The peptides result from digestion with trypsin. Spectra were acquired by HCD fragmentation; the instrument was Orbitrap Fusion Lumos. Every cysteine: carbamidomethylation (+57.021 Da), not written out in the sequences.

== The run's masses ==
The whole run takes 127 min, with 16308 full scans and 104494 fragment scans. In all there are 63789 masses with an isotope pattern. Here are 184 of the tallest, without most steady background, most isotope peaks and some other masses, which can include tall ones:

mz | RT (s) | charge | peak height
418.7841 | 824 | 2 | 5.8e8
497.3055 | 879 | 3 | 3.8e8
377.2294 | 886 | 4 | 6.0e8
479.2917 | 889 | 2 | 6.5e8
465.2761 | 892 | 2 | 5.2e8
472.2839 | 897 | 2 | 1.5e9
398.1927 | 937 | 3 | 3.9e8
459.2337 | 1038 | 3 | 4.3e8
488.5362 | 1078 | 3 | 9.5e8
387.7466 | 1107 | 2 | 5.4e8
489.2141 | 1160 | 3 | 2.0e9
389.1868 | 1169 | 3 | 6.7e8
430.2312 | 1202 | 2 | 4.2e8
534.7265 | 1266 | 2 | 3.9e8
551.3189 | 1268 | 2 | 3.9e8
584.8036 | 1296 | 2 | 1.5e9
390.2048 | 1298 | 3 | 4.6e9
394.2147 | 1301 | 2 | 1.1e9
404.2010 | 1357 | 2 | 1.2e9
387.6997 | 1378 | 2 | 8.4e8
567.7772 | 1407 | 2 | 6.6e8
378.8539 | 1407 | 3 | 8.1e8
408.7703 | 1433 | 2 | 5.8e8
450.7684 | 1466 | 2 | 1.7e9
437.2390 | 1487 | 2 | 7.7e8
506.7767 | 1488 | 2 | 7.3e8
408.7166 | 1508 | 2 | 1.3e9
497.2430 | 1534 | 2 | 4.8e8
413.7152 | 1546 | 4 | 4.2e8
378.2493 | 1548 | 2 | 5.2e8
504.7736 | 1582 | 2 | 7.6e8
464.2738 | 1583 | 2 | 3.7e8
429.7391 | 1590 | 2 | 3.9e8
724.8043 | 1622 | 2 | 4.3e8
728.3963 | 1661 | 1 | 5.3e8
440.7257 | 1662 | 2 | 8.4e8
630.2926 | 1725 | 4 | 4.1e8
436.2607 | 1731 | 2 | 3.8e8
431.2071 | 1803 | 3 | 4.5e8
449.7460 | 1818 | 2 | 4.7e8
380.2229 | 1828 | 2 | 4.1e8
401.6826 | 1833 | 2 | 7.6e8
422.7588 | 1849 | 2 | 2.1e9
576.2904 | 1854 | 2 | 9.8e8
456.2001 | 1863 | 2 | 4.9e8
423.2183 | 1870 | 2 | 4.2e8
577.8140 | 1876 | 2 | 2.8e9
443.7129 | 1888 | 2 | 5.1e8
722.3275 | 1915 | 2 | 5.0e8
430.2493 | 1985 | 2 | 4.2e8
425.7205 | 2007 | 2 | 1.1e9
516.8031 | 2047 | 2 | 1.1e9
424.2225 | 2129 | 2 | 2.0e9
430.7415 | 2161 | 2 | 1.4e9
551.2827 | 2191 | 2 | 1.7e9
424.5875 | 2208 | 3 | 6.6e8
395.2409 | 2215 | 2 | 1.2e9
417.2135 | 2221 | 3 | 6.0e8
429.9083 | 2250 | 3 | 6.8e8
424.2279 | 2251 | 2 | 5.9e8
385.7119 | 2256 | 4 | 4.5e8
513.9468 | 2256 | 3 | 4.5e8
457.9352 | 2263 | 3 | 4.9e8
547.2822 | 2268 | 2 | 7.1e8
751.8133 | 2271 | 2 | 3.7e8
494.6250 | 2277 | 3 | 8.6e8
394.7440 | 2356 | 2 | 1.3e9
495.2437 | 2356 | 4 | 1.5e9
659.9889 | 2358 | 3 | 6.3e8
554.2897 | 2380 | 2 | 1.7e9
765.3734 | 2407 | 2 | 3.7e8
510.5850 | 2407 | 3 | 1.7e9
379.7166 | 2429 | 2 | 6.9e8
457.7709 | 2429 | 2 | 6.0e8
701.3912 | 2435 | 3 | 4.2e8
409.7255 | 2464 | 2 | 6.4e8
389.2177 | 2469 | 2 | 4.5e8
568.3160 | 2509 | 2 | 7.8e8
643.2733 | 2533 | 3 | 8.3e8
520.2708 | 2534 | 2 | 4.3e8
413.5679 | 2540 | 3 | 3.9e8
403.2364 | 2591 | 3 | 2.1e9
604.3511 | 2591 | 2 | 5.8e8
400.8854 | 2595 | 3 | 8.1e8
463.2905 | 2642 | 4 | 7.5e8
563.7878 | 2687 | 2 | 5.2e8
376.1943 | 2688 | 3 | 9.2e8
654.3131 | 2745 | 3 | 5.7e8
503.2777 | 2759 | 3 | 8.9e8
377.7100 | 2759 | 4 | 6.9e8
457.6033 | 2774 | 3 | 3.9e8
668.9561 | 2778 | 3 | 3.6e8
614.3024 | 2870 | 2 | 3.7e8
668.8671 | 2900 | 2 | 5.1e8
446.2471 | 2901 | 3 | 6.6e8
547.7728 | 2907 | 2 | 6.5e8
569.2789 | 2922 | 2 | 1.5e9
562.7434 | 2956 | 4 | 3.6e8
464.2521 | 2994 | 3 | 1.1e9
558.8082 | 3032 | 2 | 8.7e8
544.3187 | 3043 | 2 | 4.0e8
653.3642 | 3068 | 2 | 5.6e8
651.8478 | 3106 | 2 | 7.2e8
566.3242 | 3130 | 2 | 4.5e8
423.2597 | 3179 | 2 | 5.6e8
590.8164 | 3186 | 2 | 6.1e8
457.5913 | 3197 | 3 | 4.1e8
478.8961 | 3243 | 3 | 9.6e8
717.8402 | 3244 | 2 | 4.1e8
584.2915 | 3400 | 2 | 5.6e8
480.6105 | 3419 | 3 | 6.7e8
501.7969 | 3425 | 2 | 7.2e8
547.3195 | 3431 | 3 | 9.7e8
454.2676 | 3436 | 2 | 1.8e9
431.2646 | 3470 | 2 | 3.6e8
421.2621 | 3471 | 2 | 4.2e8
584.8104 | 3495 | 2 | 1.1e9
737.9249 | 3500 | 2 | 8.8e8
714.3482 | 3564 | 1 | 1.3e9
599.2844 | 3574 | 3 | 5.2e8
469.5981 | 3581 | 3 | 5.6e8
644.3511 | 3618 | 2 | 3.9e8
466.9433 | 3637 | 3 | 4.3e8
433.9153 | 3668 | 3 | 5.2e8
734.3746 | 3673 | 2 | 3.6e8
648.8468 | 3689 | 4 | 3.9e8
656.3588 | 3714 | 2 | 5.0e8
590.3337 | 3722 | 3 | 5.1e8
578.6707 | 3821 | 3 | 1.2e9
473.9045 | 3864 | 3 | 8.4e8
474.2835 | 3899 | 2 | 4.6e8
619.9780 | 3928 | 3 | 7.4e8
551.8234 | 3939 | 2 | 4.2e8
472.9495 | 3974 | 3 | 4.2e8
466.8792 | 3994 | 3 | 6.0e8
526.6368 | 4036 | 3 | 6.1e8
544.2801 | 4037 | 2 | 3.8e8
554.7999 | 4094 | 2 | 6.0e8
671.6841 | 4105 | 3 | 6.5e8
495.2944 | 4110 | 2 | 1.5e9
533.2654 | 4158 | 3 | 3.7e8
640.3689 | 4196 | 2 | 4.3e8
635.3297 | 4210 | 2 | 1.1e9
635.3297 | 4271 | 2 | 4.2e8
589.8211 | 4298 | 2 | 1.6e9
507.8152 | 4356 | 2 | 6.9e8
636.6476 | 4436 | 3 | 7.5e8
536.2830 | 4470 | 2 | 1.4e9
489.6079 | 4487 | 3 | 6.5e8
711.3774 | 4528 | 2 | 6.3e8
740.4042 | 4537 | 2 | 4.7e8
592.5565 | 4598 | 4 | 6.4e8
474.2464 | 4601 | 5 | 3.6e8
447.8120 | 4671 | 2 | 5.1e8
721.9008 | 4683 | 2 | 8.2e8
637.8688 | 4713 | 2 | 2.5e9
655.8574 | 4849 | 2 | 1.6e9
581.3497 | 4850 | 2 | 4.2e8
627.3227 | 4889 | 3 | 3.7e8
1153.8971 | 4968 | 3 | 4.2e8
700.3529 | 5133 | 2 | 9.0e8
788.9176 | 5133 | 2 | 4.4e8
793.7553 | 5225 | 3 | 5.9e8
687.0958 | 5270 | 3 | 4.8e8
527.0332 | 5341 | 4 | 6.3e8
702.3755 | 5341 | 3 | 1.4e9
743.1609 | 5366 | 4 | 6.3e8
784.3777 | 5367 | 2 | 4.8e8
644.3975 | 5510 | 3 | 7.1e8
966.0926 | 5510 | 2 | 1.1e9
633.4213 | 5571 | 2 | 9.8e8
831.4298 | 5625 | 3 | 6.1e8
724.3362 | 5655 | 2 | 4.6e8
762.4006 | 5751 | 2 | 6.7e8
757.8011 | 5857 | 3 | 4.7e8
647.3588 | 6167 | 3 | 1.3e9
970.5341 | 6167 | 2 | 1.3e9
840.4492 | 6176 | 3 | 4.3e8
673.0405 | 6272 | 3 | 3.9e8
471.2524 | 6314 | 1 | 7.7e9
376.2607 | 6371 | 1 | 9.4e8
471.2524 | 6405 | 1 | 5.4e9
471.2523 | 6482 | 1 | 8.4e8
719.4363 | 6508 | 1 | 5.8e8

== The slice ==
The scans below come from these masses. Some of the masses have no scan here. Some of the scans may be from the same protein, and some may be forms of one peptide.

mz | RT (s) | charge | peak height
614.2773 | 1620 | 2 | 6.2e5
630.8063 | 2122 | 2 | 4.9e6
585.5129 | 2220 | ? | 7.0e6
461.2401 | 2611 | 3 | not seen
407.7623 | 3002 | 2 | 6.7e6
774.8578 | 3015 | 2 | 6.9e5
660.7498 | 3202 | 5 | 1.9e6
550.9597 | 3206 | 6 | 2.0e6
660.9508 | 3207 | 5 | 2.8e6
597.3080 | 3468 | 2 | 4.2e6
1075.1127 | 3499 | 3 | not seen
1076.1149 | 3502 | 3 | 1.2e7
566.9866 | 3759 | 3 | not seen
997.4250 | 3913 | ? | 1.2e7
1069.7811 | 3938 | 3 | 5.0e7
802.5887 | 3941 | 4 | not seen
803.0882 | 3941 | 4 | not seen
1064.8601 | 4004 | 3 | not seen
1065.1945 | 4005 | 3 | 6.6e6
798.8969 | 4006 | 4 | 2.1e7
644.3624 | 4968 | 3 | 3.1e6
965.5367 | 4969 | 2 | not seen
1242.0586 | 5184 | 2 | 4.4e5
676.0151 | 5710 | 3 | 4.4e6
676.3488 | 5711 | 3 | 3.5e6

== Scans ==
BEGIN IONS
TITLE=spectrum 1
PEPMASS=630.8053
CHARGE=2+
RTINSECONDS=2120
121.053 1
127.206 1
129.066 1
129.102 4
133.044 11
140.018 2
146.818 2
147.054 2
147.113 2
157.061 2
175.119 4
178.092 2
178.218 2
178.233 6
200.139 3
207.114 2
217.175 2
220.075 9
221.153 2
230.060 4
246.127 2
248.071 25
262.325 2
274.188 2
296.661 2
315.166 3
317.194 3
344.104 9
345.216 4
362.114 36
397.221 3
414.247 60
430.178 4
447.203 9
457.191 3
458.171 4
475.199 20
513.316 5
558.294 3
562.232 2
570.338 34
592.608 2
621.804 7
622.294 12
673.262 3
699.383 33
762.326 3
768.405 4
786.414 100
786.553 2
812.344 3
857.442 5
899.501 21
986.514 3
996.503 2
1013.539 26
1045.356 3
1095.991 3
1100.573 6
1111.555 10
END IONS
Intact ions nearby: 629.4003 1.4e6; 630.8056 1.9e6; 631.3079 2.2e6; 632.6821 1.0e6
Best candidate: CSNLSEGVPAAR
ID confidence: 99%
Peak assignments: 175.119 y1; 317.194 y3; 414.247 y4; 513.316 y5; 570.338 y6; 699.383 y7; 786.414 y8; 899.501 y9; 1013.539 y10; 1100.573 y11; 248.071 b2; 362.114 b3; 475.199 b4; 562.232 b5; 397.221 y4-NH3; 768.405 y8-H2O; 230.060 b2-H2O; 344.104 b3-H2O; 457.191 b4-H2O; 458.171 b4-NH3; 673.262 b6-H2O; 133.044 a1; 220.075 a2; 447.203 a4; 621.804 precursor-H2O^2; 622.294 precursor-NH3^2; 315.166 SNL internal

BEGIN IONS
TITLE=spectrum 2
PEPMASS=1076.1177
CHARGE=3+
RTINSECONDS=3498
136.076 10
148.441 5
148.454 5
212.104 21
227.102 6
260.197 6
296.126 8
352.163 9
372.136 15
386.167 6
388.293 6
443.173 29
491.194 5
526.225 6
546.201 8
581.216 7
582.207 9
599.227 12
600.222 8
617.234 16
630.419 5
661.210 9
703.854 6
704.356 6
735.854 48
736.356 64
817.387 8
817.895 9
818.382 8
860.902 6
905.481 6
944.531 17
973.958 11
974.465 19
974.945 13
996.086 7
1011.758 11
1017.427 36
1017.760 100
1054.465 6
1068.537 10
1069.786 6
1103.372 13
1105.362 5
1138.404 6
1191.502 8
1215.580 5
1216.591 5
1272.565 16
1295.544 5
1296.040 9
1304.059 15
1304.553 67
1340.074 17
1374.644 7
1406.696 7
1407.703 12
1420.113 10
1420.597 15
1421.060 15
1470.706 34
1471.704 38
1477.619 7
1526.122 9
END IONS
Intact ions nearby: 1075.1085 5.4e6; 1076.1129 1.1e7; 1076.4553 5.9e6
Best candidate: SSPNCAPECN(+0.98)CPESYPSAM(+15.99)YCDELKLK with an M+2 precursor
ID confidence: 45%
Also possible: SSPNCAPECNCPESYPSAM(+15.99)YCDELKLK with an M+3 precursor (40%)
The extra dalton could be deamidation or an isotope peak.
Peak assignments (top candidate): 260.197 y2; 388.293 y3; 630.419 y5; 905.481 y7; 1068.537 y8; 1215.580 y9; 1470.706 y12; 735.854 y12^2; 817.387 y13^2; 860.902 y14^2; 973.958 y16^2; 1191.502 y19^2; 1304.553 y21^2; 1340.074 y22^2; 1017.427 y25^3; 386.167 b4; 546.201 b5; 617.234 b6; 1406.696 y12-CH4SO; 703.854 y12-CH4SO^2; 1295.544 y21-H2O^2; 1296.040 y21-NH3^2; 599.227 b6-H2O; 372.136 PNC internal; 443.173 PNCA internal; 136.076 Y immonium; 704.356 y12-CH4SO^2 isotope; 736.356 y12^2 isotope; 817.895 y13^2 isotope; 974.465 y16^2 isotope; 1017.760 y25^3 isotope; 1216.591 y9 isotope; 1407.703 y12-CH4SO isotope; 1471.704 y12 isotope

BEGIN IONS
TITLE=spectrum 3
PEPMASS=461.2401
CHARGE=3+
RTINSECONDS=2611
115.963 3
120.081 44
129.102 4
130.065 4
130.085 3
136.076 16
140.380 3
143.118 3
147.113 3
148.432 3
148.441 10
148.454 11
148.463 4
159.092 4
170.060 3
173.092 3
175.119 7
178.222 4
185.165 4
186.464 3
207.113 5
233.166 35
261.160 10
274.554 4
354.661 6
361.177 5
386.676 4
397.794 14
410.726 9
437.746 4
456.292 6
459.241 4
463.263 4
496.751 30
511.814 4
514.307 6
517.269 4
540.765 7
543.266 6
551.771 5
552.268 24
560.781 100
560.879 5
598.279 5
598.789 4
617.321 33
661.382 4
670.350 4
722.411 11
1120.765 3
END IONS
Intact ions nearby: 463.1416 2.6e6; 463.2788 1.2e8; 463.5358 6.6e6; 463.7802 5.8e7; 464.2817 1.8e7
Best candidate: FLQGDRFGTSPR with an M+1 precursor
ID confidence: 99%
Peak assignments: 175.119 y1; 517.269 y5; 410.726 y7^2; 496.751 y9^2; 560.781 y10^2; 617.321 y11^2; 261.160 b2; 551.771 y10-H2O^2; 552.268 y10-NH3^2; 233.166 a2; 120.081 F immonium

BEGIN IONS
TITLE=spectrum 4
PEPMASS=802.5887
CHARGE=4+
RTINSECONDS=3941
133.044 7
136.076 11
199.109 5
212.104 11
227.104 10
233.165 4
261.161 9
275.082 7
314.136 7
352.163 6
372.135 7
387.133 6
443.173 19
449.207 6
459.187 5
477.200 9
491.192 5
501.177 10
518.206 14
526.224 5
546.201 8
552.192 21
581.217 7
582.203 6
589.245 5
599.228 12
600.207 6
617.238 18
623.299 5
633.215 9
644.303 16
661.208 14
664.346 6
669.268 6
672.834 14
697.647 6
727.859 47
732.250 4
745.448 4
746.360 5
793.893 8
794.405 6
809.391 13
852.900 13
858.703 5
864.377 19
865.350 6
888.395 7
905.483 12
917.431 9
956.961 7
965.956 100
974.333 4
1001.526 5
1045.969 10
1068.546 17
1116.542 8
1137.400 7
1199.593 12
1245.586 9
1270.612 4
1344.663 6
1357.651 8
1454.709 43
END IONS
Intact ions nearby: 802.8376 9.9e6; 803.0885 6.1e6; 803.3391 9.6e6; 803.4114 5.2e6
Best candidate: SSPNCAPECNCPESYPSAMYCDELKLK
ID confidence: 99%
Peak assignments: 745.448 y6; 905.483 y7; 1068.546 y8; 1199.593 y9; 1270.612 y10; 1357.651 y11; 1454.709 y12; 727.859 y12^2; 809.391 y13^2; 852.900 y14^2; 917.431 y15^2; 965.956 y16^2; 644.303 y16^3; 1045.969 y17^2; 697.647 y17^3; 864.377 y21^3; 546.201 b5; 617.238 b6; 956.961 y16-H2O^2; 599.228 b6-H2O; 600.207 b6-NH3; 518.206 a5; 589.245 a6; 199.109 PE-CO internal; 212.104 PN internal; 227.104 PE internal; 275.082 NC internal; 314.136 PES internal; 372.135 PNC internal; 387.133 PEC internal; 443.173 PNCA internal; 477.200 PESY internal; 501.177 PECN internal; 661.208 PECNC internal; 669.268 PNCAPE internal; 133.044 C(cam) immonium; 136.076 Y immonium

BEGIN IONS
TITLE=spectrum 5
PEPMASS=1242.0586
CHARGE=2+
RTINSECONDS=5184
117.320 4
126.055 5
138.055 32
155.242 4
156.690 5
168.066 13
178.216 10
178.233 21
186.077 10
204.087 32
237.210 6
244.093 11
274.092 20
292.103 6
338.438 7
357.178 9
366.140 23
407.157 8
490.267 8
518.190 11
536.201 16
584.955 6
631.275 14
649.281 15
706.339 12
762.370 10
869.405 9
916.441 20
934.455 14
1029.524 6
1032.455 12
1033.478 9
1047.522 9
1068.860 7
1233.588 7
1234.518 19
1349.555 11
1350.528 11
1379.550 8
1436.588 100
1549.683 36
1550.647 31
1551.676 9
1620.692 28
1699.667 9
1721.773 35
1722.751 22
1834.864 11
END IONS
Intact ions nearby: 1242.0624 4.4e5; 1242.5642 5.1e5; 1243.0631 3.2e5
Best candidate: EYNELLTAISDSDYYTDDVTR
ID confidence: 99%
Peak assignments: 490.267 y4; 706.339 y6; 869.405 y7; 1032.455 y8; 1234.518 y10; 1349.555 y11; 1436.588 y12; 1549.683 y13; 1620.692 y14; 1721.773 y15; 1834.864 y16; 407.157 b3; 536.201 b4; 649.281 b5; 762.370 b6; 934.455 b8; 1047.522 b9; 518.190 b4-H2O; 631.275 b5-H2O; 916.441 b8-H2O; 1029.524 b9-H2O; 244.093 NE internal; 357.178 NEL internal

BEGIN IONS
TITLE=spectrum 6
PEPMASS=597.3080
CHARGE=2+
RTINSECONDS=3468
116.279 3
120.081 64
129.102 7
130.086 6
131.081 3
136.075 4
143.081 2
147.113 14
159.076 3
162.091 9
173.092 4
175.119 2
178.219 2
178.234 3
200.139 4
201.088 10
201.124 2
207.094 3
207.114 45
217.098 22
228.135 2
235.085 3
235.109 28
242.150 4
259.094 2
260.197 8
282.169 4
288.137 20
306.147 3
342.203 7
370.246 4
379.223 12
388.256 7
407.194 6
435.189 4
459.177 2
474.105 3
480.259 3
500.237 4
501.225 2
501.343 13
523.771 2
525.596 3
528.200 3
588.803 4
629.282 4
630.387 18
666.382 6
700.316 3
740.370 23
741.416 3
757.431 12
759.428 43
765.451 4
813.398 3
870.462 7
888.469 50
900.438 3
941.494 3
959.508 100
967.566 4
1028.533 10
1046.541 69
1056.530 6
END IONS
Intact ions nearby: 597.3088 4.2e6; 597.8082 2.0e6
Best candidate: FSAEEELQIK
ID confidence: 99%
Peak assignments: 147.113 y1; 260.197 y2; 388.256 y3; 501.343 y4; 630.387 y5; 759.428 y6; 888.469 y7; 959.508 y8; 480.259 y8^2; 1046.541 y9; 523.771 y9^2; 235.109 b2; 306.147 b3; 435.189 b4; 129.102 y1-H2O; 130.086 y1-NH3; 370.246 y3-H2O; 741.416 y6-H2O; 870.462 y7-H2O; 941.494 y8-H2O; 1028.533 y9-H2O; 217.098 b2-H2O; 288.137 b3-H2O; 207.114 a2; 407.194 a4; 588.803 precursor-NH3^2; 131.081 SA-CO internal; 159.076 SA internal; 173.092 AE-CO internal; 201.088 AE internal; 242.150 LQ internal; 259.094 EE internal; 459.177 AEEE internal; 500.237 EELQ internal; 501.225 EEEL internal; 120.081 F immonium

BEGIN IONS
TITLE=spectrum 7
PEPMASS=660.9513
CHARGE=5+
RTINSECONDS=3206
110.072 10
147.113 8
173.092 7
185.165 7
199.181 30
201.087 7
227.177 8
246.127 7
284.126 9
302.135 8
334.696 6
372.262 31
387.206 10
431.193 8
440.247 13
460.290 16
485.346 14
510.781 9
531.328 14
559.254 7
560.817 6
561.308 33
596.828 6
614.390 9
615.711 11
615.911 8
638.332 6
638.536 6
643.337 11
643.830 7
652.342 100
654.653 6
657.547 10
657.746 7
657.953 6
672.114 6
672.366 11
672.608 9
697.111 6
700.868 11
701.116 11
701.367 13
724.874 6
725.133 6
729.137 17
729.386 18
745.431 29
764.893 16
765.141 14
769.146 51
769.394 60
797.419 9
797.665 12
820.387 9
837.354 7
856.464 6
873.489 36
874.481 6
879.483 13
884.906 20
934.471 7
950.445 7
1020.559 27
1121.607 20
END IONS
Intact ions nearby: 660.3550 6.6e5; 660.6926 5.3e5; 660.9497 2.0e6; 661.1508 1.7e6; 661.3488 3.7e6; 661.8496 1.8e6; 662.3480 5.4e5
Best candidate: LLCLDGTRKPVTEAQSCHLAVAPNHAVVSR with an M+1 precursor
ID confidence: 60%
Peak assignments: 460.290 y4; 531.328 y5; 334.696 y6^2; 879.483 y8; 440.247 y8^2; 560.817 y11^2; 227.177 b2; 387.206 b3; 199.181 a2; 284.126 TEA-H2O internal; 302.135 TEA internal; 110.072 H immonium

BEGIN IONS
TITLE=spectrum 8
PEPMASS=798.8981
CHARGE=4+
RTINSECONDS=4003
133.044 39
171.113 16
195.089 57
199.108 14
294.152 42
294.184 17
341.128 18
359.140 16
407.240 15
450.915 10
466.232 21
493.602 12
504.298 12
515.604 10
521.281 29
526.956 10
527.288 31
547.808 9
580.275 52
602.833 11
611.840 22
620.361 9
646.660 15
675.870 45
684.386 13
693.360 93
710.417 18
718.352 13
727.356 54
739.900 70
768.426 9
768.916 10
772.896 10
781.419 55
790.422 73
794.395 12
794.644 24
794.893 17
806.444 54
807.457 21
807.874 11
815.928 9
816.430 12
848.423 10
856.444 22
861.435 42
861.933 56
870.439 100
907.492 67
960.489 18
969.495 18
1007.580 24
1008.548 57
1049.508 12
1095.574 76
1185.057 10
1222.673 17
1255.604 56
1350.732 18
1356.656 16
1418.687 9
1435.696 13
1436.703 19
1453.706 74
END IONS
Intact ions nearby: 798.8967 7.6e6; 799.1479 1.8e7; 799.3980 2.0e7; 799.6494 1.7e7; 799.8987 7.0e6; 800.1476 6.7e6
Best candidate: GHVLFRPTVSQQQTCPTCSTTLLNGDFK
ID confidence: 99%
Peak assignments: 294.184 y2; 466.232 y4; 580.275 y5; 693.360 y6; 806.444 y7; 907.492 y8; 1008.548 y9; 1095.574 y10; 1255.604 y11; 1356.656 y12; 1453.706 y13; 727.356 y13^2; 195.089 b2; 407.240 b4; 710.417 b6; 1007.580 b9; 504.298 b9^2; 547.808 b10^2; 1222.673 b11; 611.840 b11^2; 1350.732 b12; 675.870 b12^2; 450.915 b12^3; 739.900 b13^2; 493.602 b13^3; 790.422 b14^2; 527.288 b14^3; 870.439 b15^2; 969.495 b17^2; 646.660 b17^3; 1049.508 b18^2; 1435.696 y13-H2O; 718.352 y13-H2O^2; 602.833 b11-H2O^2; 781.419 b14-H2O^2; 861.435 b15-H2O^2; 861.933 b15-NH3^2; 960.489 b17-H2O^2; 1185.057 b21-H2O^2; 794.395 precursor-H2O^4; 794.644 precursor-NH3^4; 171.113 PT-CO internal; 199.108 PT internal; 341.128 TCP-H2O internal; 359.140 TCP internal; 133.044 C(cam) immonium; 794.893 precursor-NH3^4 isotope; 1436.703 y13-H2O isotope

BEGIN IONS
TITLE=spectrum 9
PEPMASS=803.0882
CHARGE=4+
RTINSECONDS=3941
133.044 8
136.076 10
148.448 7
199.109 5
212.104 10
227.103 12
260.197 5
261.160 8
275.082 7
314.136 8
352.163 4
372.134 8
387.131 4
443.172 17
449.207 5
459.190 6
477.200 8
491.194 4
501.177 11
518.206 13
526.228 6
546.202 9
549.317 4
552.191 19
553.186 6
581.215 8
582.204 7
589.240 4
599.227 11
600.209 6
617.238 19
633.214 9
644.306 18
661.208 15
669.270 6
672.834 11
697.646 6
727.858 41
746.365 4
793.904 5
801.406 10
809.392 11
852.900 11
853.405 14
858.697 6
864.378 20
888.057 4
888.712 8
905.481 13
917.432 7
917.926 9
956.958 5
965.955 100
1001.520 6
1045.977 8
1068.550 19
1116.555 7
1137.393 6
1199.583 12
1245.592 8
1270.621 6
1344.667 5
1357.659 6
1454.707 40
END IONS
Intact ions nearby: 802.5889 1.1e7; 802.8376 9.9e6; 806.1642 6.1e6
Best candidate: SSPNCAPECNCPESYPSAMYCDELKLK with an M+2 precursor
ID confidence: 95%
Also possible: SSPNCAPECN(+0.98)CPESYPSAMYCDELKLK with an M+1 precursor (5%)
The extra dalton could be deamidation or an isotope peak.
Peak assignments (top candidate): 260.197 y2; 905.481 y7; 1068.550 y8; 1199.583 y9; 1270.621 y10; 1357.659 y11; 1454.707 y12; 727.858 y12^2; 809.392 y13^2; 852.900 y14^2; 917.432 y15^2; 965.955 y16^2; 644.306 y16^3; 1045.977 y17^2; 697.646 y17^3; 864.378 y21^3; 888.057 y22^3; 546.202 b5; 617.238 b6; 956.958 y16-H2O^2; 599.227 b6-H2O; 600.209 b6-NH3; 518.206 a5; 589.240 a6; 199.109 PE-CO internal; 212.104 PN internal; 227.103 PE internal; 275.082 NC internal; 314.136 PES internal; 372.134 PNC internal; 443.172 PNCA internal; 477.200 PESY internal; 501.177 PECN internal; 661.208 PECNC internal; 669.270 PNCAPE internal; 133.044 C(cam) immonium; 136.076 Y immonium; 853.405 y14^2 isotope; 917.926 y15^2 isotope

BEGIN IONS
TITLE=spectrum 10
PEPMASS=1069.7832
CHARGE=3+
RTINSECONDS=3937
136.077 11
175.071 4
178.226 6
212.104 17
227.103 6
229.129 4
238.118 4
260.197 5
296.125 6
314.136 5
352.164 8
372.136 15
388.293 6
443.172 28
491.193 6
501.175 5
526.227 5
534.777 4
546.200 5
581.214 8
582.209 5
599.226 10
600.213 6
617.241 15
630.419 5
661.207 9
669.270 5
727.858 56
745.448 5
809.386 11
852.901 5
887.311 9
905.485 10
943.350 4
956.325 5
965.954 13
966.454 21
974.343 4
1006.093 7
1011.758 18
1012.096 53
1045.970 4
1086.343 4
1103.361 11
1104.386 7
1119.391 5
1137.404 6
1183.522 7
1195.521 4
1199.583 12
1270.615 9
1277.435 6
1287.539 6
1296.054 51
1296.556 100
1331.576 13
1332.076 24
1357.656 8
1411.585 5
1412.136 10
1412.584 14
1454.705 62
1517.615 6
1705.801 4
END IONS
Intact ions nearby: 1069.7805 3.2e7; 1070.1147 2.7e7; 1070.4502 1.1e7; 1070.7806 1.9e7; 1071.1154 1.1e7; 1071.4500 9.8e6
The same neutral mass as scan 4, in a different charge state and at about the same time. Recurring here: that scan's y10, y11, y12, y12^2, y13^2, y14^2, y16^2 and y17^2.
Best candidate: SSPNCAPECNCPESYPSAMYCDELKLK
ID confidence: 99%
Peak assignments: 260.197 y2; 388.293 y3; 630.419 y5; 745.448 y6; 905.485 y7; 534.777 y8^2; 1199.583 y9; 1270.615 y10; 1357.656 y11; 1454.705 y12; 727.858 y12^2; 809.386 y13^2; 852.901 y14^2; 965.954 y16^2; 1045.970 y17^2; 1296.054 y21^2; 1331.576 y22^2; 1411.585 y23^2; 1011.758 y25^3; 175.071 b2; 546.200 b5; 617.241 b6; 1277.435 b11; 1287.539 y21-NH3^2; 599.226 b6-H2O; 600.213 b6-NH3; 212.104 PN internal; 227.103 PE internal; 296.125 PES-H2O internal; 314.136 PES internal; 372.136 PNC internal; 443.172 PNCA internal; 501.175 PECN internal; 661.207 PECNC internal; 669.270 PNCAPE internal; 136.077 Y immonium; 966.454 y16^2 isotope; 1012.096 y25^3 isotope; 1296.556 y21^2 isotope; 1332.076 y22^2 isotope

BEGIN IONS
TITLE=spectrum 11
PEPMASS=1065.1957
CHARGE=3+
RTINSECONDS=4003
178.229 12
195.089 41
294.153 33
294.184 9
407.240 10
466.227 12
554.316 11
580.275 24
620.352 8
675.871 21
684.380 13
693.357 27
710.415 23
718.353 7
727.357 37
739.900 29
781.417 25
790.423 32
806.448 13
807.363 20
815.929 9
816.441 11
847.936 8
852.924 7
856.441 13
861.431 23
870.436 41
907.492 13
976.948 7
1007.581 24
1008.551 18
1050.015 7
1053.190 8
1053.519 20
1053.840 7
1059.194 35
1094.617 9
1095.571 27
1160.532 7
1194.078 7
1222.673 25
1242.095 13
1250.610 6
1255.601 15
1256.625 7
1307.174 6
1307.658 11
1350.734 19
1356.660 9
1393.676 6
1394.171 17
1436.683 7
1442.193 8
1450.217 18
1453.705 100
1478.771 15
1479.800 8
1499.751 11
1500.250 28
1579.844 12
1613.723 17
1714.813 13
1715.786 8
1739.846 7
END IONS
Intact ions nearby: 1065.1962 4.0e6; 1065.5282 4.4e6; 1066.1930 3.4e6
Best candidate: GHVLFRPTVSQQQTCPTCSTTLLNGDFK with an M+1 precursor
ID confidence: 99%
Peak assignments: 294.184 y2; 466.227 y4; 580.275 y5; 693.357 y6; 806.448 y7; 907.492 y8; 1008.551 y9; 1095.571 y10; 1255.601 y11; 1356.660 y12; 1453.705 y13; 727.357 y13^2; 1613.723 y14; 807.363 y14^2; 1242.095 y22^2; 1393.676 y24^2; 1499.751 y26^2; 195.089 b2; 294.153 b3; 407.240 b4; 554.316 b5; 710.415 b6; 1007.581 b9; 1094.617 b10; 1222.673 b11; 1350.734 b12; 675.871 b12^2; 1478.771 b13; 739.900 b13^2; 1579.844 b14; 790.423 b14^2; 1739.846 b15; 870.436 b15^2; 1194.078 b21^2; 1250.610 b22^2; 1307.174 b23^2; 1450.217 b26^2; 1436.683 y13-NH3; 718.353 y13-H2O^2; 976.948 y17-H2O^2; 781.417 b14-H2O^2; 861.431 b15-H2O^2; 1059.194 precursor-NH3^3; 1394.171 y24^2 isotope; 1500.250 y26^2 isotope

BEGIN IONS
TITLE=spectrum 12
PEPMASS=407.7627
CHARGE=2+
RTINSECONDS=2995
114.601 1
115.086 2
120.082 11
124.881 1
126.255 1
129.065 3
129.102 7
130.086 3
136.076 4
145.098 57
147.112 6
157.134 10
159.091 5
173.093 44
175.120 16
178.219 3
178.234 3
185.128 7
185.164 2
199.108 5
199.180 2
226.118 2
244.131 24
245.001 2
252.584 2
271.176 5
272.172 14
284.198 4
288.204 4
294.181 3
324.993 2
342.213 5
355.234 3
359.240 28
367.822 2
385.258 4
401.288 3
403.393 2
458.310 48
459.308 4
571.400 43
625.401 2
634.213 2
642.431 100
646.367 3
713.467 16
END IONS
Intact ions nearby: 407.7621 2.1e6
Best candidate: TAALVALR
ID confidence: 99%
Peak assignments: 175.120 y1; 288.204 y2; 359.240 y3; 458.310 y4; 571.400 y5; 642.431 y6; 713.467 y7; 173.093 b2; 244.131 b3; 271.176 y2-NH3; 342.213 y3-NH3; 625.401 y6-NH3; 226.118 b3-H2O; 145.098 a2; 157.134 AL-CO internal; 185.128 AL internal; 284.198 ALV internal; 355.234 AALV internal

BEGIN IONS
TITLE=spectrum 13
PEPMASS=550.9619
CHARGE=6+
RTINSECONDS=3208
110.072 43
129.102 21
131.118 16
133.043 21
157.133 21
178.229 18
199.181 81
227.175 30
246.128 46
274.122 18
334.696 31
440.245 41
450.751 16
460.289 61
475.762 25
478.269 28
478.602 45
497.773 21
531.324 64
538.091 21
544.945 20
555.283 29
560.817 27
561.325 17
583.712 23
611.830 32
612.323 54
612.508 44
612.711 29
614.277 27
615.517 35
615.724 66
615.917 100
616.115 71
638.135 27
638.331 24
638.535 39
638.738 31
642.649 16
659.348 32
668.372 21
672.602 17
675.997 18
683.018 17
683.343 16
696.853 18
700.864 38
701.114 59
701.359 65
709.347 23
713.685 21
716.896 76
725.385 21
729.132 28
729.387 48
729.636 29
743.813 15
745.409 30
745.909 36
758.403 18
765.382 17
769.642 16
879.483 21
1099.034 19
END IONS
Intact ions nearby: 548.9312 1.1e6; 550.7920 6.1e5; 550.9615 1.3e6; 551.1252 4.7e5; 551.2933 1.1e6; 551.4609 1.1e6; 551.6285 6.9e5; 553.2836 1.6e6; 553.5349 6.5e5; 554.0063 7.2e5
Best candidate: LLCLDGTRKPVTEAQSCHLAVAPNHAVVSR with an M+1 precursor
ID confidence: 90%
Peak assignments: 460.289 y4; 531.324 y5; 668.372 y6; 334.696 y6^2; 879.483 y8; 440.245 y8^2; 475.762 y9^2; 560.817 y11^2; 683.018 y19^3; 227.175 b2; 199.181 a2; 110.072 H immonium; 133.043 C(cam) immonium

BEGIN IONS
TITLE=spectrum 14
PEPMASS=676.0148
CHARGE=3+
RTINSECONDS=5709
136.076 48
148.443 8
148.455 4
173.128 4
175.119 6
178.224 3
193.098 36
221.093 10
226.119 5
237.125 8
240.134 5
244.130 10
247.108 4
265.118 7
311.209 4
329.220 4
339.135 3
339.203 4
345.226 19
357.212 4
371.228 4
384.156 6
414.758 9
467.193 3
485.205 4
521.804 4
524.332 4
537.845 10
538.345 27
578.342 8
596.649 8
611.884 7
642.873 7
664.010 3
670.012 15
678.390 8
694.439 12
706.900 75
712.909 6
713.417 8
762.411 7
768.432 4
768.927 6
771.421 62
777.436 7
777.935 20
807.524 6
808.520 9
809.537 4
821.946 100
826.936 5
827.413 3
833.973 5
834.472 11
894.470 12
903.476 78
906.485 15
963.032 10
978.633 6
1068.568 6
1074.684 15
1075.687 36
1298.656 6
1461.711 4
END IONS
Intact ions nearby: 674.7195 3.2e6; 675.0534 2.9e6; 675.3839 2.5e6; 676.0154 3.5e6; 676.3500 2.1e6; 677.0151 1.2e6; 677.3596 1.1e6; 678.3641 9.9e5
Best candidate: GYYTEGAELVDRVLDAVR
ID confidence: 99%
Peak assignments: 175.119 y1; 345.226 y3; 414.758 y7^2; 521.804 y9^2; 642.873 y11^2; 678.390 y12^2; 706.900 y13^2; 771.421 y14^2; 821.946 y15^2; 903.476 y16^2; 221.093 b2; 384.156 b3; 485.205 b4; 762.411 y14-H2O^2; 894.470 y16-H2O^2; 467.193 b4-H2O; 193.098 a2; 670.012 precursor-H2O^3; 237.125 YT-CO internal; 247.108 YT-H2O internal; 265.118 YT internal; 136.076 Y immonium
Likely co-fragmented peptide: VGSLLEDSFPGLLGLHVLR, charge 3, m/z 674.72; its peaks: 244.130 b3; 357.212 b4; 524.332 y4; 694.439 y6; 807.524 y7; 1074.684 y10

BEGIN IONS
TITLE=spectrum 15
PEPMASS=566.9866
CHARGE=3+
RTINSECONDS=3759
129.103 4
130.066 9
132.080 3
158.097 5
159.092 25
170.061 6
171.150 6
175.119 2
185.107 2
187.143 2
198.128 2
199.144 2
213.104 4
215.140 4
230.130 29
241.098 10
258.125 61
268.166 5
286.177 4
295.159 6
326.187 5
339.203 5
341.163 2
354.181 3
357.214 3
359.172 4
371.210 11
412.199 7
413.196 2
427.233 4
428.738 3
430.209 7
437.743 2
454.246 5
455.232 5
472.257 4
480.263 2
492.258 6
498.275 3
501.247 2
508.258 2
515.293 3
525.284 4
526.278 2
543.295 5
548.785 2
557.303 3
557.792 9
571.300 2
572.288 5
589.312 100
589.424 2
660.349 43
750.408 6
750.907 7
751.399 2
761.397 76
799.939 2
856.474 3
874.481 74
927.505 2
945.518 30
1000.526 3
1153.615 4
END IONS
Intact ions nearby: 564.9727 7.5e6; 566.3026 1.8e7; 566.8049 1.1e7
Best candidate: VVAFKPEHSGLWSIK with an M+1 precursor
ID confidence: 40%
Peak assignments: 927.505 y8; 1153.615 y10; 750.408 y13^2; 799.939 y14^2; 199.144 b2; 498.275 b9^2; 129.103 y1-H2O; 515.293 y4-H2O; 171.150 a2; 159.092 W immonium; 750.907 y13^2 isotope

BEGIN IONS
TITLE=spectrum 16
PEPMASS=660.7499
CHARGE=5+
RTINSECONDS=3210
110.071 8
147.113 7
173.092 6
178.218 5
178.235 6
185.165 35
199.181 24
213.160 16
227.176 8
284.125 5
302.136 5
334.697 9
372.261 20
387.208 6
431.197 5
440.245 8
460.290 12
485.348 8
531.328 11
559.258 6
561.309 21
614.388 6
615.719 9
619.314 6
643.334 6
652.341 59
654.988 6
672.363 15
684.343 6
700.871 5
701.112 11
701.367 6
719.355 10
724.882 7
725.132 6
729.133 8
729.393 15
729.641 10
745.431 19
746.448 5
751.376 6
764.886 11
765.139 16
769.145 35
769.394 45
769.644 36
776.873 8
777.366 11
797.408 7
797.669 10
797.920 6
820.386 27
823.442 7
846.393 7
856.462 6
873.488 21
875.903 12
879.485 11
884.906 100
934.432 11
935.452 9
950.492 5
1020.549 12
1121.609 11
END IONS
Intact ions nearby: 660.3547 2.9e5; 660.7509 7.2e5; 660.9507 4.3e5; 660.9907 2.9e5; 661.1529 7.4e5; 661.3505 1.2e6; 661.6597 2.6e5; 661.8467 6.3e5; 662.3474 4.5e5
Best candidate: LLCLDGTRKPVTEAQSCHLAVAPNHAVVSR
ID confidence: 60%
Peak assignments: 460.290 y4; 531.328 y5; 334.697 y6^2; 879.485 y8; 440.245 y8^2; 227.176 b2; 387.208 b3; 199.181 a2; 110.071 H immonium

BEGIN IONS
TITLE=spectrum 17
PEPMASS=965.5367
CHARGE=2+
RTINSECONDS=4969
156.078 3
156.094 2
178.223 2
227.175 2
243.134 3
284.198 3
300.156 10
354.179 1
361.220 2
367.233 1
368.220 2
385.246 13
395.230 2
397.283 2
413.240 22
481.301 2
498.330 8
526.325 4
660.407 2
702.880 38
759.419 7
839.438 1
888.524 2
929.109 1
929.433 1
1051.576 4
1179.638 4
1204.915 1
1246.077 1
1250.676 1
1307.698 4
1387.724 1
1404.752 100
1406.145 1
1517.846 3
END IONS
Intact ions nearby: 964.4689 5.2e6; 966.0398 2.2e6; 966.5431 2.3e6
Best candidate: LEGLIPGAQYEVTVVSVR
ID confidence: 99%
Peak assignments: 361.220 y3; 660.407 y6; 888.524 y8; 1051.576 y9; 1179.638 y10; 1250.676 y11; 1307.698 y12; 1404.752 y13; 702.880 y13^2; 1517.846 y14; 759.419 y14^2; 243.134 b2; 300.156 b3; 413.240 b4; 526.325 b5; 1387.724 y13-NH3; 395.230 b4-H2O; 385.246 a4; 498.330 a5; 227.175 LI internal; 284.198 GLI internal; 354.179 PGAQ internal

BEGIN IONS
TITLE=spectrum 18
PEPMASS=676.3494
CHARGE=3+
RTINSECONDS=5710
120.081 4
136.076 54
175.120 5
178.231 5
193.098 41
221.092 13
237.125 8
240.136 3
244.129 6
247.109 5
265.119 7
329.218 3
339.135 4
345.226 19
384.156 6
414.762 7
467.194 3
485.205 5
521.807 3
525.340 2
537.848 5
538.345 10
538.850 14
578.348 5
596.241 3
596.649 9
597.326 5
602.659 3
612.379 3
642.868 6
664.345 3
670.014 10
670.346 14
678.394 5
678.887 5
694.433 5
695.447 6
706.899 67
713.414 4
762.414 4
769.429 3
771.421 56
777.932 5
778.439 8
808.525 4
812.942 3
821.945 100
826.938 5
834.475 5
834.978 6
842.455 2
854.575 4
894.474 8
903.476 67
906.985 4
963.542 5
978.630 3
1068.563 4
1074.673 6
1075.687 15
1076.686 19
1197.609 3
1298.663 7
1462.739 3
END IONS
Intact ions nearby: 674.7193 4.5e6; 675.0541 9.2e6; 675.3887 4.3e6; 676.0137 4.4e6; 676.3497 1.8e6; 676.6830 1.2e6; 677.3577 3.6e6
Best candidate: GYYTEGAELVDRVLDAVR with an M+1 precursor
ID confidence: 99%
Peak assignments: 175.120 y1; 345.226 y3; 414.762 y7^2; 521.807 y9^2; 578.348 y10^2; 642.868 y11^2; 678.394 y12^2; 706.899 y13^2; 771.421 y14^2; 821.945 y15^2; 903.476 y16^2; 221.092 b2; 384.156 b3; 485.205 b4; 762.414 y14-H2O^2; 812.942 y15-H2O^2; 894.474 y16-H2O^2; 467.194 b4-H2O; 596.241 b5-H2O; 193.098 a2; 670.014 precursor-H2O^3; 670.346 precursor-NH3^3; 237.125 YT-CO internal; 247.109 YT-H2O internal; 265.119 YT internal; 136.076 Y immonium

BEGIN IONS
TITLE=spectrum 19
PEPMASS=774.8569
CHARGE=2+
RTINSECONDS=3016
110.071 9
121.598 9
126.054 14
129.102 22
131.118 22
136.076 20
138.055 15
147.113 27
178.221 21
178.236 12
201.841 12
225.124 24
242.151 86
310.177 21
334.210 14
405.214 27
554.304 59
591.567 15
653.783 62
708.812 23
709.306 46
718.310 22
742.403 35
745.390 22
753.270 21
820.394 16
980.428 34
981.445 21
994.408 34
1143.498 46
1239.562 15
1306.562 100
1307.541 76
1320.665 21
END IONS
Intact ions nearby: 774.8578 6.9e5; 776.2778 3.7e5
Best candidate: IQYYCHEPFYK with an M+1 precursor
ID confidence: 99%
Peak assignments: 147.113 y1; 310.177 y2; 554.304 y4; 820.394 y6; 980.428 y7; 1143.498 y8; 1306.562 y9; 653.783 y9^2; 242.151 b2; 405.214 b3; 994.408 b7; 129.102 y1-H2O; 708.812 y10-H2O^2; 709.306 y10-NH3^2; 225.124 b2-NH3; 110.071 H immonium; 136.076 Y immonium

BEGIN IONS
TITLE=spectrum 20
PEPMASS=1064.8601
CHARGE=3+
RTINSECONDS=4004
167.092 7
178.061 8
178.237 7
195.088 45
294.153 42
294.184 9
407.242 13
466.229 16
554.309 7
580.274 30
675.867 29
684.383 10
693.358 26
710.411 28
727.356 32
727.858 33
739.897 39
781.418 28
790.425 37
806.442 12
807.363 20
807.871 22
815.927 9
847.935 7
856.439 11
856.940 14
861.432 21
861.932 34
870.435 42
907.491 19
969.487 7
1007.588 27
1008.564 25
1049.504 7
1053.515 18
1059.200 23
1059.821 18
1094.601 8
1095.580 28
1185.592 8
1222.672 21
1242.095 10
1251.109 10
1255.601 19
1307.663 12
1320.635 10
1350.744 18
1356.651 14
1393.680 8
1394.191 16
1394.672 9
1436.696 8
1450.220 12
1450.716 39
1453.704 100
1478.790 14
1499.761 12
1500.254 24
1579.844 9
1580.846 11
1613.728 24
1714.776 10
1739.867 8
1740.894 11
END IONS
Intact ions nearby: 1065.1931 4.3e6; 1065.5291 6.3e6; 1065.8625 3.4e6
The same neutral mass as scan 8, at another charge and at about the same time. Recurring here: that scan's y6, y7, y8, y10, y11, y12, y13 and y13^2.
Best candidate: GHVLFRPTVSQQQTCPTCSTTLLNGDFK
ID confidence: 99%
Peak assignments: 294.184 y2; 466.229 y4; 580.274 y5; 693.358 y6; 806.442 y7; 907.491 y8; 1095.580 y10; 1255.601 y11; 1356.651 y12; 1453.704 y13; 727.356 y13^2; 1613.728 y14; 807.363 y14^2; 1714.776 y15; 1242.095 y22^2; 1393.680 y24^2; 1499.761 y26^2; 195.088 b2; 294.153 b3; 407.242 b4; 554.309 b5; 710.411 b6; 1007.588 b9; 1094.601 b10; 1222.672 b11; 1350.744 b12; 675.867 b12^2; 1478.790 b13; 739.897 b13^2; 1579.844 b14; 790.425 b14^2; 1739.867 b15; 870.435 b15^2; 969.487 b17^2; 1049.504 b18^2; 1450.220 b26^2; 1436.696 y13-NH3; 781.418 b14-H2O^2; 861.432 b15-H2O^2; 861.932 b15-NH3^2; 167.092 a2; 1059.200 precursor-NH3^3; 727.858 y13^2 isotope; 807.871 y14^2 isotope; 1394.191 y24^2 isotope; 1450.716 b26^2 isotope; 1500.254 y26^2 isotope; 1580.846 b14 isotope

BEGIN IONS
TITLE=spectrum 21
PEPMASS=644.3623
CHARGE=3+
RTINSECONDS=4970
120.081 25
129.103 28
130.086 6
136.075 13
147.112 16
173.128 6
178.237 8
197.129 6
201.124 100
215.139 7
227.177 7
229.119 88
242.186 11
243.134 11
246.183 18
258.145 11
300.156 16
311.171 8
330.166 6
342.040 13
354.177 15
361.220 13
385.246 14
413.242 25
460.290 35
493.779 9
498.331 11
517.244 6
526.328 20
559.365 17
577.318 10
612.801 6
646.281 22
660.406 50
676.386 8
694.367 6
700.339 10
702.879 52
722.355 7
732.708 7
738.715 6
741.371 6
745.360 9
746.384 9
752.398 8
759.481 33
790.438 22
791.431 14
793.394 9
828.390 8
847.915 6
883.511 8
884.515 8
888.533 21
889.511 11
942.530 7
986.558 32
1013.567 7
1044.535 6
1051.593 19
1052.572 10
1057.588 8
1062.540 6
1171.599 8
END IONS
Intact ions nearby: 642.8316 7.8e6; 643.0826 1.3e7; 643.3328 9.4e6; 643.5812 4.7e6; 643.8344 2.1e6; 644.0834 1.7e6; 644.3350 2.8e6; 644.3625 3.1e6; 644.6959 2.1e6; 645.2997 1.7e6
Best candidate: LEGLIPGAQYEVTVVSVR with an M+1 precursor
ID confidence: 99%
Peak assignments: 361.220 y3; 460.290 y4; 559.365 y5; 660.406 y6; 759.481 y7; 1051.593 y9; 702.879 y13^2; 243.134 b2; 300.156 b3; 413.242 b4; 526.328 b5; 1171.599 b11; 694.367 y13-NH3^2; 215.139 a2; 385.246 a4; 498.331 a5; 330.166 EVT internal; 354.177 PGAQ internal; 517.244 PGAQY internal; 646.281 PGAQYE internal; 136.075 Y immonium

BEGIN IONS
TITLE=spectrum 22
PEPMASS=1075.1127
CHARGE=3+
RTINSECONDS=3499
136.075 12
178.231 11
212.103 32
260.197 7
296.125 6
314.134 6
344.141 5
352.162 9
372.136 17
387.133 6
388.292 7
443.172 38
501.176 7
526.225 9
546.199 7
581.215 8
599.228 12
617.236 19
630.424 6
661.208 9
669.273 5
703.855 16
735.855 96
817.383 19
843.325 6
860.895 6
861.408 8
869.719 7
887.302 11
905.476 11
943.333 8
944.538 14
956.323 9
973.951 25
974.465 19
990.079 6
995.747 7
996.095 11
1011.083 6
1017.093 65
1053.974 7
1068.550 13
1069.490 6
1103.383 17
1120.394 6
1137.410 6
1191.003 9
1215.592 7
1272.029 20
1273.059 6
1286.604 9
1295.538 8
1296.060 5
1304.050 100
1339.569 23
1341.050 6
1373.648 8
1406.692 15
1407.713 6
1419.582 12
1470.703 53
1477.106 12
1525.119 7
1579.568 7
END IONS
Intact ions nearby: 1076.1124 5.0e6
Compared with scan 10, the neutral mass is about 15.99 Da heavier. Shared peaks include that scan's b5, b6, y2, y3, y5 and y7. Shifted by that mass, divided by the ion's charge: scan 10's y9 to 1215.592, y10 to 1286.604, y11 to 1373.648, y12 to 1470.703, y12^2 to 735.855.
Best candidate: SSPNCAPECNCPESYPSAM(+15.99)YCDELKLK
ID confidence: 99%
Peak assignments: 260.197 y2; 388.292 y3; 630.424 y5; 905.476 y7; 1068.550 y8; 1215.592 y9; 1286.604 y10; 1373.648 y11; 1470.703 y12; 735.855 y12^2; 817.383 y13^2; 860.895 y14^2; 973.951 y16^2; 1053.974 y17^2; 1191.003 y19^2; 1304.050 y21^2; 1339.569 y22^2; 1419.582 y23^2; 1525.119 y25^2; 1017.093 y25^3; 546.199 b5; 617.236 b6; 843.325 b8; 703.855 y12-CH4SO^2; 1295.538 y21-NH3^2; 599.228 b6-H2O; 212.103 PN internal; 296.125 PES-H2O internal; 314.134 PES internal; 372.136 PNC internal; 387.133 PEC internal; 443.172 PNCA internal; 501.176 PECN internal; 661.208 PECNC internal; 136.075 Y immonium

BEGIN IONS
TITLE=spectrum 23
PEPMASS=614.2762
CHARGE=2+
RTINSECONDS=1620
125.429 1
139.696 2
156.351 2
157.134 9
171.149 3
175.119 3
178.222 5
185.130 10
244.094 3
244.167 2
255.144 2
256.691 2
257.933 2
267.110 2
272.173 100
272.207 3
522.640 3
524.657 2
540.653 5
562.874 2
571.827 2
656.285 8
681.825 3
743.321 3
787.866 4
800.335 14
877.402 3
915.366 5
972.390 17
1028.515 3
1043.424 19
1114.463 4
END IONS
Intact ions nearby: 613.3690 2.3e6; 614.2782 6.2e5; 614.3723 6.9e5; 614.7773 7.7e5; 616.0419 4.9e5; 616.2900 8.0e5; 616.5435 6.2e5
Best candidate: LAAGDGSGYTCR
ID confidence: 99%
Peak assignments: 175.119 y1; 656.285 y5; 743.321 y6; 800.335 y7; 915.366 y8; 972.390 y9; 1043.424 y10; 1114.463 y11; 185.130 b2; 157.134 a2; 244.094 AGD internal

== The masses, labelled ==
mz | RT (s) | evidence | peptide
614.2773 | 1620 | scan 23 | LAAGDGSGYTCR
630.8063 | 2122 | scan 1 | CSNLSEGVPAAR
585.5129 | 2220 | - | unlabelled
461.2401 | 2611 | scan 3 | FLQGDRFGTSPR with an M+1 precursor
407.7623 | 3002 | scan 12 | TAALVALR
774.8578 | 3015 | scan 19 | IQYYCHEPFYK with an M+1 precursor
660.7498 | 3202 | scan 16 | LLCLDGTRKPVTEAQSCHLAVAPNHAVVSR (uncertain)
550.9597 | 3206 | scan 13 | LLCLDGTRKPVTEAQSCHLAVAPNHAVVSR with an M+1 precursor
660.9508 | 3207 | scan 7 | LLCLDGTRKPVTEAQSCHLAVAPNHAVVSR with an M+1 precursor (uncertain)
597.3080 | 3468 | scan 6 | FSAEEELQIK
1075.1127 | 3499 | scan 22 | SSPNCAPECNCPESYPSAM(+15.99)YCDELKLK
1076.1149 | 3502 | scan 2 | SSPNCAPECN(+0.98)CPESYPSAM(+15.99)YCDELKLK with an M+2 precursor (uncertain)
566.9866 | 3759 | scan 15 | VVAFKPEHSGLWSIK with an M+1 precursor (only a guess)
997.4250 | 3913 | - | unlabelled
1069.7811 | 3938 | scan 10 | SSPNCAPECNCPESYPSAMYCDELKLK
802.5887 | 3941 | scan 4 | SSPNCAPECNCPESYPSAMYCDELKLK
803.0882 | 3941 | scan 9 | SSPNCAPECNCPESYPSAMYCDELKLK with an M+2 precursor
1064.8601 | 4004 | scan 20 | GHVLFRPTVSQQQTCPTCSTTLLNGDFK
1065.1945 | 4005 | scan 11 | GHVLFRPTVSQQQTCPTCSTTLLNGDFK with an M+1 precursor
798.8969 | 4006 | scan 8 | GHVLFRPTVSQQQTCPTCSTTLLNGDFK
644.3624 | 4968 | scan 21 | LEGLIPGAQYEVTVVSVR with an M+1 precursor
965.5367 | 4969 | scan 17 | LEGLIPGAQYEVTVVSVR
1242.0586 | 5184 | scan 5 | EYNELLTAISDSDYYTDDVTR
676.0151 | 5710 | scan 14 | GYYTEGAELVDRVLDAVR
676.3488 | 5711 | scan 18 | GYYTEGAELVDRVLDAVR with an M+1 precursor